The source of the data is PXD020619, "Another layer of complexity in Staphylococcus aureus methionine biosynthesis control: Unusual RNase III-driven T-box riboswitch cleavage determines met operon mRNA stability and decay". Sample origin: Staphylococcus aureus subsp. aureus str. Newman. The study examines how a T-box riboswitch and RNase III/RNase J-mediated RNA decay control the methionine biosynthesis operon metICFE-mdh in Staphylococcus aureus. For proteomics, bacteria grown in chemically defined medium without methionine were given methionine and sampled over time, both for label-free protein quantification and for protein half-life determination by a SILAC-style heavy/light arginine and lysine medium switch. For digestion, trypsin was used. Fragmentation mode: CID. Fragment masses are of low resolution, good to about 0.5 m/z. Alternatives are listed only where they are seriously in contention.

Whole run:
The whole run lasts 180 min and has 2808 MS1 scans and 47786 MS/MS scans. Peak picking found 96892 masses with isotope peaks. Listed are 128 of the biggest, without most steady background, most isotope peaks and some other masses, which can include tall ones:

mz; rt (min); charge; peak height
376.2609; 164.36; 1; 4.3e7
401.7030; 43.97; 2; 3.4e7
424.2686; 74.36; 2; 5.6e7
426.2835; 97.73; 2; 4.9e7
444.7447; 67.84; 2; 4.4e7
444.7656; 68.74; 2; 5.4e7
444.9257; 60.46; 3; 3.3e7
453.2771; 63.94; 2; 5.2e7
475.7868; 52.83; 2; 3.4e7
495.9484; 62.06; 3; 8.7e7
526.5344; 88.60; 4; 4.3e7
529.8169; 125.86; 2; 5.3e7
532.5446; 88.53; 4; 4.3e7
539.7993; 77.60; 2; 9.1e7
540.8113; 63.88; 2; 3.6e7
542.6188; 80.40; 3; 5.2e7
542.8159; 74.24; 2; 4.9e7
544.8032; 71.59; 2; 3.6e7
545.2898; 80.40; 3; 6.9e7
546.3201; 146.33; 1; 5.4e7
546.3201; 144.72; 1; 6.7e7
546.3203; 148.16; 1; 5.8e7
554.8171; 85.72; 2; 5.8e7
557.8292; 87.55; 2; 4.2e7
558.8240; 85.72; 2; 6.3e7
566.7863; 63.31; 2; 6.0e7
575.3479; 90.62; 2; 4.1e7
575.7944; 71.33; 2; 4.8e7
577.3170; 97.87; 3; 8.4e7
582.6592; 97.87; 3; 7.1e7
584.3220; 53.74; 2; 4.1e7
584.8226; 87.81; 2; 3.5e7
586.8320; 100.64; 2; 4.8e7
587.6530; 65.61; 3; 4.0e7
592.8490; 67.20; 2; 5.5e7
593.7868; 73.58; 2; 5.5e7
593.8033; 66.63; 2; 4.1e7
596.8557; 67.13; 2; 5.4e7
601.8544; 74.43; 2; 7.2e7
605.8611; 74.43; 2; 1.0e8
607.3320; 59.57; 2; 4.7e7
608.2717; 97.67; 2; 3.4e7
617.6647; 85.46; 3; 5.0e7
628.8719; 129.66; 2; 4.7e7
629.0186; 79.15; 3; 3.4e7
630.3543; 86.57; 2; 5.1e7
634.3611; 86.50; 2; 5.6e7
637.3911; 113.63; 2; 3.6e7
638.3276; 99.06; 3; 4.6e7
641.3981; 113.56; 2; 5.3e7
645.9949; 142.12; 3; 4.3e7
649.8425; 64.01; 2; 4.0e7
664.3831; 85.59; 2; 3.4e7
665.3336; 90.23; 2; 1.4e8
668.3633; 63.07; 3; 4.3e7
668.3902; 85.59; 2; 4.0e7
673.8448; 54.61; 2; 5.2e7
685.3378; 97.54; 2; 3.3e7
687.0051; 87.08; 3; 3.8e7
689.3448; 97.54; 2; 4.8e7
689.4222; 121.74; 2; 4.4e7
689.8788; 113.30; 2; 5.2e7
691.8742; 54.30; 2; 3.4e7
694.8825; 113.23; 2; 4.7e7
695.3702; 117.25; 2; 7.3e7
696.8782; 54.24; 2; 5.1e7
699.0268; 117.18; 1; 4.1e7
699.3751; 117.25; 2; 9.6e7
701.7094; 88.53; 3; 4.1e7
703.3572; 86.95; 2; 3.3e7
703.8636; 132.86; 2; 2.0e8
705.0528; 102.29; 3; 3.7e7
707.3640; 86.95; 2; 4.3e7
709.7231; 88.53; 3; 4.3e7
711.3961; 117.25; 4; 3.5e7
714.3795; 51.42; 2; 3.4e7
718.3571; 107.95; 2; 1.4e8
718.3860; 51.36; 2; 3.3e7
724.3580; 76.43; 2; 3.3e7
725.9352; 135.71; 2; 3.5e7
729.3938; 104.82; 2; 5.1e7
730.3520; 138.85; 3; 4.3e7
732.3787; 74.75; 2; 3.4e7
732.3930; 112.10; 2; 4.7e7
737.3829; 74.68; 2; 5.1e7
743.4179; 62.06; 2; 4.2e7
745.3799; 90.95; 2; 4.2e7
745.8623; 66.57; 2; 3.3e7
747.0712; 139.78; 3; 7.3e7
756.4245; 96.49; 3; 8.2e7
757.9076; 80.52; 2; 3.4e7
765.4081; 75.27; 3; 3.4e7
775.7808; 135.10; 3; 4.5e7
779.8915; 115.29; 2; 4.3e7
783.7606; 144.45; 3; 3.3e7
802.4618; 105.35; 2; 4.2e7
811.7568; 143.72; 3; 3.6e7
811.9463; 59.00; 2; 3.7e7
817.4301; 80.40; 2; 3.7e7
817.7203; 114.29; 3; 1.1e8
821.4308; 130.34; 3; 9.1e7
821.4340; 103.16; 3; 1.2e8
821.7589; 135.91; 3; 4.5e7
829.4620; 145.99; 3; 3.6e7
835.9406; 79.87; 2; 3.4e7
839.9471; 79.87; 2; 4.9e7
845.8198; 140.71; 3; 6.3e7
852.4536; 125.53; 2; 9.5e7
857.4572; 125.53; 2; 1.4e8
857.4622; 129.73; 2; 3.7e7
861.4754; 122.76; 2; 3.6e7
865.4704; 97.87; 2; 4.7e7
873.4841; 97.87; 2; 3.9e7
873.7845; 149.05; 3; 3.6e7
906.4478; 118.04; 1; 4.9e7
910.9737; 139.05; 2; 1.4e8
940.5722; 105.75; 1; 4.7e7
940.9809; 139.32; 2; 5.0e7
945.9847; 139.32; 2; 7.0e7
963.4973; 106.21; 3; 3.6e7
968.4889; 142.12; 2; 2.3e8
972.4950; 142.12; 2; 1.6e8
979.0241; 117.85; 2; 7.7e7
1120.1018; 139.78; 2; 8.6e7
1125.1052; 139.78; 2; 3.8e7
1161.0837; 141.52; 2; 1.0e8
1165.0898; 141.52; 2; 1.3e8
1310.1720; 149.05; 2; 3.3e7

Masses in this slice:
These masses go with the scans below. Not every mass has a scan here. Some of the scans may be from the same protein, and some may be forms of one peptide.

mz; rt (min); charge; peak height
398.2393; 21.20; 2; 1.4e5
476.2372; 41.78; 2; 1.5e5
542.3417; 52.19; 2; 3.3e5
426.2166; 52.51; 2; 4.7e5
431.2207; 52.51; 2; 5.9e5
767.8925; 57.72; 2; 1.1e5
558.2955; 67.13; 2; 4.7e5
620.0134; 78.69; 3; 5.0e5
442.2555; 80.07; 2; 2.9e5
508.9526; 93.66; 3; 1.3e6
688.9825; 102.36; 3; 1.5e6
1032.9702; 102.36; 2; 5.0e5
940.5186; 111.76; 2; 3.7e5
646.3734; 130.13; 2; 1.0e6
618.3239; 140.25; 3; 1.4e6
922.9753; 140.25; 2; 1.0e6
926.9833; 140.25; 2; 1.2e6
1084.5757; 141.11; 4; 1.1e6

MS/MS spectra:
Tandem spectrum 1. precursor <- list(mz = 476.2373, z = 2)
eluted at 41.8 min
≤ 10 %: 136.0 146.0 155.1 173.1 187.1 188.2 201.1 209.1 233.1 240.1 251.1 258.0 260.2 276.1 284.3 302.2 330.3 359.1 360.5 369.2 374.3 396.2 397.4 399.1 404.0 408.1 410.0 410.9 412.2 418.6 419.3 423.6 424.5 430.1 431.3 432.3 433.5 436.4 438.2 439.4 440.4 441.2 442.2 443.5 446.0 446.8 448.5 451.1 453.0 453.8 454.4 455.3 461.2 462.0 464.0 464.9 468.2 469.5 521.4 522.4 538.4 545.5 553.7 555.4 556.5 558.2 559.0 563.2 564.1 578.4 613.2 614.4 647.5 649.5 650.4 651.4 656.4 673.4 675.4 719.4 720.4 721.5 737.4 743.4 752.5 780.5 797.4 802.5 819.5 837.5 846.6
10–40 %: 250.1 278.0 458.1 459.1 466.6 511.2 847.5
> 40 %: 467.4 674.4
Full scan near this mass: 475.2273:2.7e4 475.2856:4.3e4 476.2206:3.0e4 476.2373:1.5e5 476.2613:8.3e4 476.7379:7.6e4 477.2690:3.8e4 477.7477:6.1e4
Possible sequences:
* NYYNIEK[Label:13C(6)15N(2)]: 99%
Peak annotations:
a2 250.1
b2 278.0
y3 397.4
y6^2 419.3
b3 441.2
precursor-H2O^2 467.4
y4 511.2
y5-H2O 656.4
y5 674.4
y5 M+1 675.4
b6 797.4
y6-H2O 819.5
y6 837.5

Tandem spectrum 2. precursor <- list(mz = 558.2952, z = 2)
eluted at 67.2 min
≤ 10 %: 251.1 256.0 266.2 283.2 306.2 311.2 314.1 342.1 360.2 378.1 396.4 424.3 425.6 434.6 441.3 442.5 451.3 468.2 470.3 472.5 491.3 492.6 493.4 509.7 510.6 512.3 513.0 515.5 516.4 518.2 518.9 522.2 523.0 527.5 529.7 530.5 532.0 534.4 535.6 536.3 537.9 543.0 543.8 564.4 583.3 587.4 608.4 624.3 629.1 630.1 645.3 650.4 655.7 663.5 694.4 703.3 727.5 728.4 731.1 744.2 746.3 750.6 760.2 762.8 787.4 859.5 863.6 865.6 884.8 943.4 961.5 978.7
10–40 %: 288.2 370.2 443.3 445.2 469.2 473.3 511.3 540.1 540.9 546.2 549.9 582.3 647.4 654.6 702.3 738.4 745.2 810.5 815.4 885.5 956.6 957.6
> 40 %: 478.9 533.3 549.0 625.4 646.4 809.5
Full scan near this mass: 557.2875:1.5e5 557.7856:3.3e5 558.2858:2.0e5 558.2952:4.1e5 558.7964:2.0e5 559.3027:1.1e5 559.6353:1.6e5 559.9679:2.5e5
Possible sequences:
* ETFINDIQK[Label:13C(6)15N(2)]: 99%
Peak annotations:
y2 283.2
b3-H2O 360.2
b3 378.1
y3 396.4
y7^2 443.3
b4-H2O 473.3
b4 491.3
y4-H2O 493.4
y4 511.3
y4 M+1 512.3
precursor-H2O^2 549.0
b5-H2O 587.4
y5-NH3 608.4
y5 625.4
b6-H2O 702.3
y6 738.4
b7-H2O 815.4
y7 885.5
b8-H2O 943.4
b8 961.5

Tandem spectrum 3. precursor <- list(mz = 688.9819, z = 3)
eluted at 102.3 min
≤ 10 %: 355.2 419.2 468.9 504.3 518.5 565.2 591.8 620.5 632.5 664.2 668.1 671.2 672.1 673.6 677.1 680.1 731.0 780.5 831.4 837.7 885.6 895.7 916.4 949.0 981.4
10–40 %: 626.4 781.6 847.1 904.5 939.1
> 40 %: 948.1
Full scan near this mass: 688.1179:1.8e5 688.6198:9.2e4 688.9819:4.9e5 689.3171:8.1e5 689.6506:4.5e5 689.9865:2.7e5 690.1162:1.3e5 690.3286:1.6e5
Possible sequences:
* GISDMTDYFVVTHGNNER[Label:13C(6)15N(4)]: 99%
Peak annotations:
b5 504.3
y16-H2O^3 626.4
y16^3 632.5
y11^2 673.6
y12^2 731.0
y13^2 781.6
y14^2 847.1
y15^2 904.5
y16-H2O^2 939.1
y16^2 948.1

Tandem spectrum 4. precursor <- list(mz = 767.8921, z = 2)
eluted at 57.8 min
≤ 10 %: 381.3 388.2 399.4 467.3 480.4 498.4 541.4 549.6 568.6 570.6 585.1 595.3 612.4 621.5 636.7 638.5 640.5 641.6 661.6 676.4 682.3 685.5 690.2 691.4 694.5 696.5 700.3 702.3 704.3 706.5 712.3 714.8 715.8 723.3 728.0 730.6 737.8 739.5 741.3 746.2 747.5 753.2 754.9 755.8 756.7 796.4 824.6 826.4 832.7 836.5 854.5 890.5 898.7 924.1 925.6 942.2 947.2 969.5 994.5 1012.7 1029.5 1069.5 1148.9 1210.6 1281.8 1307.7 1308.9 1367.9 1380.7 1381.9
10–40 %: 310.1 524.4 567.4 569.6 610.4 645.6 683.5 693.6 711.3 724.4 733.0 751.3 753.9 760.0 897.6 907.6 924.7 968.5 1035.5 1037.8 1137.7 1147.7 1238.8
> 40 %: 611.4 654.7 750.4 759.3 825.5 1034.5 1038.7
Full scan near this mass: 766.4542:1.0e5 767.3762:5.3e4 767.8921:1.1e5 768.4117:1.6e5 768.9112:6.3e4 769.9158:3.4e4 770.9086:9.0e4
Possible sequences:
* NIC[Carbamidomethyl]LHTNDIEAVK[Label:13C(6)15N(2)]: 99%
Peak annotations:
b3 388.2
y5 567.4
a5 610.4
b5-NH3 621.5
b5 638.5
b11^2 641.6
y11^2 654.7
y12^2 711.3
b6 739.5
precursor-H2O^2 759.3
y7 796.4
b7-NH3 836.5
y8 897.6
y8 M+1 898.7
b8 968.5
b8 M+1 969.5
y9 1034.5
y9 M+1 1035.5
y10 1147.7
y10 M+1 1148.9
b10 1210.6
b11 1281.8
y11 1307.7
y11 M+1 1308.9
b12 1380.7

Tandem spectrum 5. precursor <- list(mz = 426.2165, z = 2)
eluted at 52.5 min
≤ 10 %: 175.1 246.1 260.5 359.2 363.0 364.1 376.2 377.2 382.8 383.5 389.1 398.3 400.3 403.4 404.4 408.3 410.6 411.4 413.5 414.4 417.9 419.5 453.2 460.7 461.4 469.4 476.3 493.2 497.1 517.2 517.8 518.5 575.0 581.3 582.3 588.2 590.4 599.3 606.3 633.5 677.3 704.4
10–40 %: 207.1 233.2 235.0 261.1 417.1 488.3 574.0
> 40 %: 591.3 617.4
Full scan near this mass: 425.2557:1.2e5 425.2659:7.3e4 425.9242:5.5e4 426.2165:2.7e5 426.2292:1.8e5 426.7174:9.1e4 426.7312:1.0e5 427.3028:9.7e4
Possible sequences:
* SFEELAR: 99%
Peak annotations:
a2 207.1
b2 235.0
y2 246.1
y3 359.2
b3 364.1
y6^2 382.8
precursor-H2O^2 417.1
y4 488.3
b4 493.2
b5 606.3
y5 617.4

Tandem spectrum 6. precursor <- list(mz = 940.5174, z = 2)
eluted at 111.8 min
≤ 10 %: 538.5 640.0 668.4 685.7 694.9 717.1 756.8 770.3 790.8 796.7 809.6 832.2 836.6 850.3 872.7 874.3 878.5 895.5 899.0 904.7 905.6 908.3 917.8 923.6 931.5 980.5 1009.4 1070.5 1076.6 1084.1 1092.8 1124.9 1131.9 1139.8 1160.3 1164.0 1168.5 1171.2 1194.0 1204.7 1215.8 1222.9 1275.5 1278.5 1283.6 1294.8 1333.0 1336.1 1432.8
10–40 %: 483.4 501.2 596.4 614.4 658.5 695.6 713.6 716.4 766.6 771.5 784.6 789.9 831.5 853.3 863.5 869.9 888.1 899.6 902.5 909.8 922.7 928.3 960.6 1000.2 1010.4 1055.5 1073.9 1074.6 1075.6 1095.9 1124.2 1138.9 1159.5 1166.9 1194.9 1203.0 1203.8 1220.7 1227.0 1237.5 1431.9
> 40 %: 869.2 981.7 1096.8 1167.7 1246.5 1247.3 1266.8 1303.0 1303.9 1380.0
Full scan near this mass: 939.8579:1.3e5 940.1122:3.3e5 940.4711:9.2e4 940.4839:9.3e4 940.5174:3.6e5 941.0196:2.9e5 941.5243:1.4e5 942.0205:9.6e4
Possible sequences:
* TGATGIIVADPLIIETC[Carbamidomethyl]K[Label:13C(6)15N(2)]: 90%
Peak annotations:
b6-H2O 483.4
b7-H2O 596.4
b7 614.4
y5 658.5
a8 685.7
b8-H2O 695.6
b8 713.6
b9-H2O 766.6
y6 771.5
b9 784.6
b10 899.6
y8 981.7
y9 1096.8
y10 1167.7
b13 1222.9
y11 1266.8
y12 1380.0

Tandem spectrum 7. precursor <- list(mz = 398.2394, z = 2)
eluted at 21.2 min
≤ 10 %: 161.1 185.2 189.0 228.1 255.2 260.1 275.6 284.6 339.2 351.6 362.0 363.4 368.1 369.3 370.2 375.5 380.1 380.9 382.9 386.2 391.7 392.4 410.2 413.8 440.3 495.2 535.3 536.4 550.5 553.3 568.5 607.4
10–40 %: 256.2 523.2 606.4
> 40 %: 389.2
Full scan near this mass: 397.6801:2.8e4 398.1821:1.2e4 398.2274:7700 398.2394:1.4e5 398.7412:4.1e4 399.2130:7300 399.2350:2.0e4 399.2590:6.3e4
Possible sequences:
* QVQAIAR[Label:13C(6)15N(4)]: 99%
Peak annotations:
y2 256.2
b3-NH3 339.2
y3 369.3
y3 M+1 370.2
precursor-H2O^2 389.2
b4-NH3 410.2
y4 440.3
b5-NH3 523.2
y5 568.5

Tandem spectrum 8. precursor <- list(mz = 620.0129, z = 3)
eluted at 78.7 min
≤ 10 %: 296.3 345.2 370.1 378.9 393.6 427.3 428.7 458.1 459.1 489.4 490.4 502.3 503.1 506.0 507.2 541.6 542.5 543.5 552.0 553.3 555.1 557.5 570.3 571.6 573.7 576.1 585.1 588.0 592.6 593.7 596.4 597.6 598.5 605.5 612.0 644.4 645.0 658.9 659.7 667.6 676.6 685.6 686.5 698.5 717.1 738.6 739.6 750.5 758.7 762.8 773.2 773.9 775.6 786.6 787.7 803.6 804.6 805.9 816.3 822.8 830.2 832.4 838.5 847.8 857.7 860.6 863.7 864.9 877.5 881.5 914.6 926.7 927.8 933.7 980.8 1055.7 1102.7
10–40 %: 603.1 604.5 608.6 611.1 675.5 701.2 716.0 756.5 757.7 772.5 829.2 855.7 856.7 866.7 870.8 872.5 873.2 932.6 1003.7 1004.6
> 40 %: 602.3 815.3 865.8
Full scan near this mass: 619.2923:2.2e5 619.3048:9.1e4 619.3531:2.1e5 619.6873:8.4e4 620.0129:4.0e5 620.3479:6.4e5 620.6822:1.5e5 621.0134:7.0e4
Possible sequences: unknown

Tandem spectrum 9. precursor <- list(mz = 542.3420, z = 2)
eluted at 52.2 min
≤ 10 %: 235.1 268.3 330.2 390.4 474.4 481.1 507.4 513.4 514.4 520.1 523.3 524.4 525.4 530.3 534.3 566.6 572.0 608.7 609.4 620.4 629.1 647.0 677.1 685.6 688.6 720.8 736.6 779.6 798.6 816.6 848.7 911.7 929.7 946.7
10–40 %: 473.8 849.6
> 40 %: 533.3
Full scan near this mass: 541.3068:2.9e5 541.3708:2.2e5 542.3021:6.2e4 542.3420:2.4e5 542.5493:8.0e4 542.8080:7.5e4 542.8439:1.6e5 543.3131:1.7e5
Possible sequences:
* HPLQIVQIK[Label:13C(6)15N(2)]: 99%
Peak annotations:
b2 235.1
b3-H2O 330.2
y8^2 473.8
precursor-H2O^2 533.3
y5 608.7
y6 736.6
b7 816.6
y7 849.6
y8 946.7

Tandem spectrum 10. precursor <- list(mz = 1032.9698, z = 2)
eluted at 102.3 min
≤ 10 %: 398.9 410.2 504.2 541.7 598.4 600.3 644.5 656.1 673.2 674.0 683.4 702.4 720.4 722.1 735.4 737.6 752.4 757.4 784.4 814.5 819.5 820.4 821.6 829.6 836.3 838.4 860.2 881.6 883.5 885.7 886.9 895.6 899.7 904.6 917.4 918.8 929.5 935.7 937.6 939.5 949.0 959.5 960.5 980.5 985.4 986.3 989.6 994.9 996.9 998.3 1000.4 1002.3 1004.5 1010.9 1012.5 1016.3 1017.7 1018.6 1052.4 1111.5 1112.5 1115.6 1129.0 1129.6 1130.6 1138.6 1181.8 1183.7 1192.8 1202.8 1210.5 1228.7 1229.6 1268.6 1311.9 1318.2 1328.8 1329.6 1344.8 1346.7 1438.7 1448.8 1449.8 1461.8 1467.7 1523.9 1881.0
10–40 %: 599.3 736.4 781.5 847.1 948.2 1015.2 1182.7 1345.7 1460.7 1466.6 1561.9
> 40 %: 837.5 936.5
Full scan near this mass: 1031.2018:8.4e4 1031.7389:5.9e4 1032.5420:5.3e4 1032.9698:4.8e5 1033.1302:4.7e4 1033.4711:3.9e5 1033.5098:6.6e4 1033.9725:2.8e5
The same neutral mass as scan 3, at another charge and at about the same time. Recurring here: scan 3's b5, y13^2, y14^2 and y16^2.
Possible sequences:
* GISDMTDYFVVTHGNNER[Label:13C(6)15N(4)]: 99%
Peak annotations:
y3-H2O 410.2
b5 504.2
y5 599.3
y5 M+1 600.3
b7-H2O 702.4
b7 720.4
y6 736.4
y6 M+1 737.6
y13^2 781.5
y7-NH3 820.4
y7 837.5
y7 M+1 838.4
y14^2 847.1
b8 883.5
y8 936.5
y8 M+1 937.6
y16^2 948.2
b9-H2O 1012.5
y9-H2O 1017.7
y9-NH3 1018.6
b10-H2O 1111.5
b10-H2O M+1 1112.5
b10 1129.6
b10 M+1 1130.6
y10 1182.7
y10 M+1 1183.7
b11-H2O 1210.5
b11 1228.7
b11 M+1 1229.6
b12 1329.6
y11 1345.7
y11 M+1 1346.7
b13-H2O 1448.8
b13-H2O M+1 1449.8
y12 1460.7
y12 M+1 1461.8
b13 1466.6
b13 M+1 1467.7
b14 1523.9
y13 1561.9
b17 1881.0

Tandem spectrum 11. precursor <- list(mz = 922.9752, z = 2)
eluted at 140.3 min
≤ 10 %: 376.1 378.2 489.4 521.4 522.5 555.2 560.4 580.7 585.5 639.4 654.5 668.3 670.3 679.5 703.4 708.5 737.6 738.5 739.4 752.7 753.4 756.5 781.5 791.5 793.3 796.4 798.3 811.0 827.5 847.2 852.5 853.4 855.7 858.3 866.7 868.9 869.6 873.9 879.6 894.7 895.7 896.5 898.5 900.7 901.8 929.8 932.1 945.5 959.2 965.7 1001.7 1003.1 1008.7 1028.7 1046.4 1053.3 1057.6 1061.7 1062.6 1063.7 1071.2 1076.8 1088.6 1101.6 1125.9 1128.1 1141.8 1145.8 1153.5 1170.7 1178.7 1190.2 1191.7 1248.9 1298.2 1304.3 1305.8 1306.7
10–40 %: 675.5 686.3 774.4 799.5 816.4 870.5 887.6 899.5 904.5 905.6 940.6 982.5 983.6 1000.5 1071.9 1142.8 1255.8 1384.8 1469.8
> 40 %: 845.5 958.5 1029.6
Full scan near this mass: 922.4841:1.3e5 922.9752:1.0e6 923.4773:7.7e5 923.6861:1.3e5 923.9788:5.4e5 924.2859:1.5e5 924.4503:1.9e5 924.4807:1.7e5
Possible sequences:
* MNSQELLAIAVDAIDNK: 99%
Peak annotations:
y3 376.1
y4 489.4
y5 560.4
y6 or a6 675.5
b6-NH3 686.3
b6 703.4
y7-H2O 756.5
y7 774.4
b7-H2O 798.3
b7-NH3 799.5
b7 816.4
y8-H2O 827.5
y8 845.5
b8-NH3 870.5
b8 887.6
y9-H2O 940.6
y9 958.5
b9-H2O 982.5
b9-NH3 983.6
b9 1000.5
b9 M+1 1001.7
y10 1029.6
y11 1142.8
b11 1170.7
y12 1255.8
y13 1384.8
b14 1469.8

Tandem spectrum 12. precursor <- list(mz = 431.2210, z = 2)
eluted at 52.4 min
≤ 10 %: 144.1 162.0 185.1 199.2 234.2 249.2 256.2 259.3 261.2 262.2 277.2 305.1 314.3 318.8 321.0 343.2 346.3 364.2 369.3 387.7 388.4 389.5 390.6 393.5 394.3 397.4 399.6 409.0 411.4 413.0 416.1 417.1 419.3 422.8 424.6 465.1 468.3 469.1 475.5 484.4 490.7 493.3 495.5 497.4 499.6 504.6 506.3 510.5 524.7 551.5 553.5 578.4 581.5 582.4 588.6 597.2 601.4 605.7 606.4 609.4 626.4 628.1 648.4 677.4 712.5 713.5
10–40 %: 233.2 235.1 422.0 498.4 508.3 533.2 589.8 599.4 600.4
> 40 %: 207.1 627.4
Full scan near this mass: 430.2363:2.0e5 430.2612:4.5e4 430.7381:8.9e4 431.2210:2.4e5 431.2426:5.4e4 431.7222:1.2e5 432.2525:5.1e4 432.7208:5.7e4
Against scan 5, the neutral mass is about 10.01 Da heavier. Recurring here: scan 5's b2, b3, b4 and b5. Shifted by that mass: scan 5's y2 to 256.2, y3 to 369.3, y4 to 498.4, y5 to 627.4.
Possible sequences:
* SFEELAR[Label:13C(6)15N(4)]: 99%
Peak annotations:
a2 207.1
b2 235.1
y2 256.2
b3 364.2
y3 369.3
precursor-H2O^2 422.0
b4 493.3
y4 498.4
b5 606.4
y5-H2O 609.4
y5 627.4
b6 677.4

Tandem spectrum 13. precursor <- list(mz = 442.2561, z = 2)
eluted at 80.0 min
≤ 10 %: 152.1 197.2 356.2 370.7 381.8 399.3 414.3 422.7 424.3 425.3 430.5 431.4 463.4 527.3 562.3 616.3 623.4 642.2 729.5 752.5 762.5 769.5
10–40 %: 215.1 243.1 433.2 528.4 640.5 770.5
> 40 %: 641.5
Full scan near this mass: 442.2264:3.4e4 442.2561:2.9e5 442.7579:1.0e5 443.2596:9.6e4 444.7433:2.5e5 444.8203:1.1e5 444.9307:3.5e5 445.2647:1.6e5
Possible sequences:
* LEIEMLK[Label:13C(6)15N(2)]: 99%
Peak annotations:
a2 215.1
b2 243.1
b3 356.2
y3 399.3
precursor-H2O^2 433.2
y4 528.4
b5 616.3
y5-H2O 623.4
y5 641.5
b6 729.5
y6-H2O 752.5
y6 770.5

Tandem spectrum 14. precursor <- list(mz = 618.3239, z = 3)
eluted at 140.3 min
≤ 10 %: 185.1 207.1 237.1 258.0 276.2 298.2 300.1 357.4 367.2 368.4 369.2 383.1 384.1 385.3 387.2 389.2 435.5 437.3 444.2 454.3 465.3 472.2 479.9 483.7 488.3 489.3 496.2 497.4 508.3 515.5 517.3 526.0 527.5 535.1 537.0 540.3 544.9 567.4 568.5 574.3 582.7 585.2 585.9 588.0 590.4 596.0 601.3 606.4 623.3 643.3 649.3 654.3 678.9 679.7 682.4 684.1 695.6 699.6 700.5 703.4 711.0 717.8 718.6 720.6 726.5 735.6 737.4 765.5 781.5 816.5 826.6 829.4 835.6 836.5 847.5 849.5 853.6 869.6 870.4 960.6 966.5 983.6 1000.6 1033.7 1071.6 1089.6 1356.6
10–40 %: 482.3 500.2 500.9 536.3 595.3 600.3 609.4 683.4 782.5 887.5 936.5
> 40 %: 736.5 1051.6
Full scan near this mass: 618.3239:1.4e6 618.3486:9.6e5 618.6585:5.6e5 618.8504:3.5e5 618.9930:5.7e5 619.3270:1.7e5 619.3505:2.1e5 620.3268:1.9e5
Compared with scan 11, the neutral mass is about 8.01 Da heavier. The peaks in common include scan 11's b6, b7, b8 and b9. Shifted by that mass: scan 11's y3 to 384.1, y4 to 497.4, y5 to 568.5, y7 to 782.5, y8 to 853.6.
Possible sequences:
* MNSQELLAIAVDAIDNK[Label:13C(6)15N(2)]: 99%
Peak annotations:
y3 384.1
y3 M+1 385.3
y4 497.4
b9^2 500.9
b10^2 536.3
y5 568.5
b11^2 585.9
b5 590.4
b12^2 643.3
b13^2 678.9
y6 683.4
b6 703.4
b14-H2O^2 726.5
b14^2 735.6
y7-NH3 765.5
y7 782.5
b7 816.5
y8-NH3 836.5
y8 853.6
b8-NH3 870.4
b8 887.5
b9-NH3 983.6
b9 1000.6
b10 1071.6

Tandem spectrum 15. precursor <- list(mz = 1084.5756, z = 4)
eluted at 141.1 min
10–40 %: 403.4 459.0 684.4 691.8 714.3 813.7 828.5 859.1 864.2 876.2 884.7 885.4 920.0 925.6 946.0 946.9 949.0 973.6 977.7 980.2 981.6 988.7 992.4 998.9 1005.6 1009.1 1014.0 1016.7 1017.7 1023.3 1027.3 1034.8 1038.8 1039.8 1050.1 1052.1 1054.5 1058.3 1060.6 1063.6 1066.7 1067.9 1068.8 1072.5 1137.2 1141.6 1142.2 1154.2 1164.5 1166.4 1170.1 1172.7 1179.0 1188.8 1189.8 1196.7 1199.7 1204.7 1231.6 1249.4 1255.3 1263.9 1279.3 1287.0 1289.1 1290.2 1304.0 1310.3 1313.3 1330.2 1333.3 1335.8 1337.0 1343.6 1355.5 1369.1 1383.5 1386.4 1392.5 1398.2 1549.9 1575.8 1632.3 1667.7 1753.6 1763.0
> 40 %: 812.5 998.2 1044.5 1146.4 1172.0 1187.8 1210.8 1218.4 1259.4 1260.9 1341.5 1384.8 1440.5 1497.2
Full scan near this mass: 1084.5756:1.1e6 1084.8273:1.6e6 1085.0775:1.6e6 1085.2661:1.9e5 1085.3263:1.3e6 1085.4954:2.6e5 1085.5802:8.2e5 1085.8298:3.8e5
Possible sequences:
* YGLSNIVVHAPYIINIANTTK[Label:13C(6)15N(2)]PETFNLGVDFLQQEIER[Label:13C(6)15N(4)]: 99%
Peak annotations:
y5 684.4
y6 812.5
b16^2 884.7
y7 925.6
y17^2 1023.3
b10 or y8-H2O 1054.5
y8 1072.5
b21-H2O^2 1137.2
y19^2 1141.6
b21^2 1146.4
y9 1187.8
y9 M+1 1188.8
b33^3 1218.4
y21^2 1249.4
b23^2 1259.4
b34^3 1260.9
b35^3 1304.0
y23^2 1341.5
y11 1343.6
b25^2 1383.5
b37^3 1384.8
y24^2 1398.2
b26^2 1440.5
b27^2 1497.2
b32-H2O^2 1753.6

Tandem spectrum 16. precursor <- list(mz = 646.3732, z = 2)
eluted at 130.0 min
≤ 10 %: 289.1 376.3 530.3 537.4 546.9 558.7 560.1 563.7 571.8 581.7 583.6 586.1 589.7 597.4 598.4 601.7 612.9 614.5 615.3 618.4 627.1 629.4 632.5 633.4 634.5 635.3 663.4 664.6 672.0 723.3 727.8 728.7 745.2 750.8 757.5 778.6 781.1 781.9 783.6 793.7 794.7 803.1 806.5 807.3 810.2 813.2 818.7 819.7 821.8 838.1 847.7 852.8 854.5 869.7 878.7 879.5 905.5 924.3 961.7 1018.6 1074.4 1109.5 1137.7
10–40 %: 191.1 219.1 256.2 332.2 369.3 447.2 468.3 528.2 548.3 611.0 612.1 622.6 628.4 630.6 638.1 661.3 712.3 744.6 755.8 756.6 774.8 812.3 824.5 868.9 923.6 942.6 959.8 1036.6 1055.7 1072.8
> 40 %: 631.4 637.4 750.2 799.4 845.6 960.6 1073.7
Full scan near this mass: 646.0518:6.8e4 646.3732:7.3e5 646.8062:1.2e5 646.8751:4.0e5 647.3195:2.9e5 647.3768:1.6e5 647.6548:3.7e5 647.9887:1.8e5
Possible sequences:
* AFLDTIYVLTK[Label:13C(6)15N(2)]: 99%
Peak annotations:
a2 191.1
b2 219.1
y2 256.2
b3 332.2
y3 369.3
b4 447.2
y4 468.3
b5-H2O 530.3
y9^2 537.4
b5 548.3
y10^2 611.0
y5 631.4
y5 M+1 632.5
a6 633.4
precursor-H2O^2 637.4
b6 661.3
y6 744.6
b7-H2O 806.5
b7-H2O M+1 807.3
b7 824.5
y7 845.6
b8-H2O 905.5
b8 923.6
y8-H2O 942.6
y8 960.6
y8 M+1 961.7
b9-H2O 1018.6
b9 1036.6
y9 1073.7
b10 1137.7

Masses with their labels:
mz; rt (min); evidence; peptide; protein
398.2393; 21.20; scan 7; QVQAIAR[Label:13C(6)15N(4)]; rsfS
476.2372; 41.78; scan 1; NYYNIEK[Label:13C(6)15N(2)]; rsfS
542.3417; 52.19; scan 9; HPLQIVQIK[Label:13C(6)15N(2)]; Peptidase U32 family protein (A0A0H3K8U8)
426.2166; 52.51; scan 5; SFEELAR; nfo
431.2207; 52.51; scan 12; SFEELAR[Label:13C(6)15N(4)]; nfo
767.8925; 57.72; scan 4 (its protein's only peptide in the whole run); NIC[Carbamidomethyl]LHTNDIEAVK[Label:13C(6)15N(2)]; Glyoxalase-like domain-containing protein (A0A0H3K9Z4) (rests on one peptide)
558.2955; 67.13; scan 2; ETFINDIQK[Label:13C(6)15N(2)]; Uncharacterized protein (A0A0H3KCG1)
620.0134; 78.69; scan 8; unknown; -
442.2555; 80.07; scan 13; LEIEMLK[Label:13C(6)15N(2)]; nfo
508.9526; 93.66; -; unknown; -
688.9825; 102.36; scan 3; GISDMTDYFVVTHGNNER[Label:13C(6)15N(4)]; rsfS
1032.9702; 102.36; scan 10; GISDMTDYFVVTHGNNER[Label:13C(6)15N(4)]; rsfS
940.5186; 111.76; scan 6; TGATGIIVADPLIIETC[Carbamidomethyl]K[Label:13C(6)15N(2)]; Peptidase U32 family protein (A0A0H3K8U8)
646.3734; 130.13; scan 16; AFLDTIYVLTK[Label:13C(6)15N(2)]; Uncharacterized protein (A0A0H3KCG1)
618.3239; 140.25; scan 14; MNSQELLAIAVDAIDNK[Label:13C(6)15N(2)]; rsfS
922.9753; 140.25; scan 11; MNSQELLAIAVDAIDNK; rsfS
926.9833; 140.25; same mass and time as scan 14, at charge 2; MNSQELLAIAVDAIDNK[Label:13C(6)15N(2)]; rsfS
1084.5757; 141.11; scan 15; YGLSNIVVHAPYIINIANTTK[Label:13C(6)15N(2)]PETFNLGVDFLQQEIER[Label:13C(6)15N(4)]; nfo

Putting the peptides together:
- Scans 1, 3, 7, 10, 11 and 14: 4 peptides of Ribosomal silencing factor RsfS (rsfS, A0A0H3K8T6). These scans cover residues 1-17, 29-53 and 96-102 of its 117 residues.
- Scans 2 and 16: 2 peptides of Uncharacterized protein (NWMN_1187, A0A0H3KCG1). These scans cover residues 386-394 and 407-417 of its 421 residues.
- Scans 5, 12, 13 and 15: 3 peptides of Probable endonuclease 4 (nfo, A6QHA0). These scans cover residues 60-97, 156-162 and 275-281 of its 296 residues.
- Scans 6 and 9: 2 peptides of Peptidase U32 family protein (NWMN_1513, A0A0H3K8U8). These scans cover residues 102-119 and 398-406 of its 422 residues.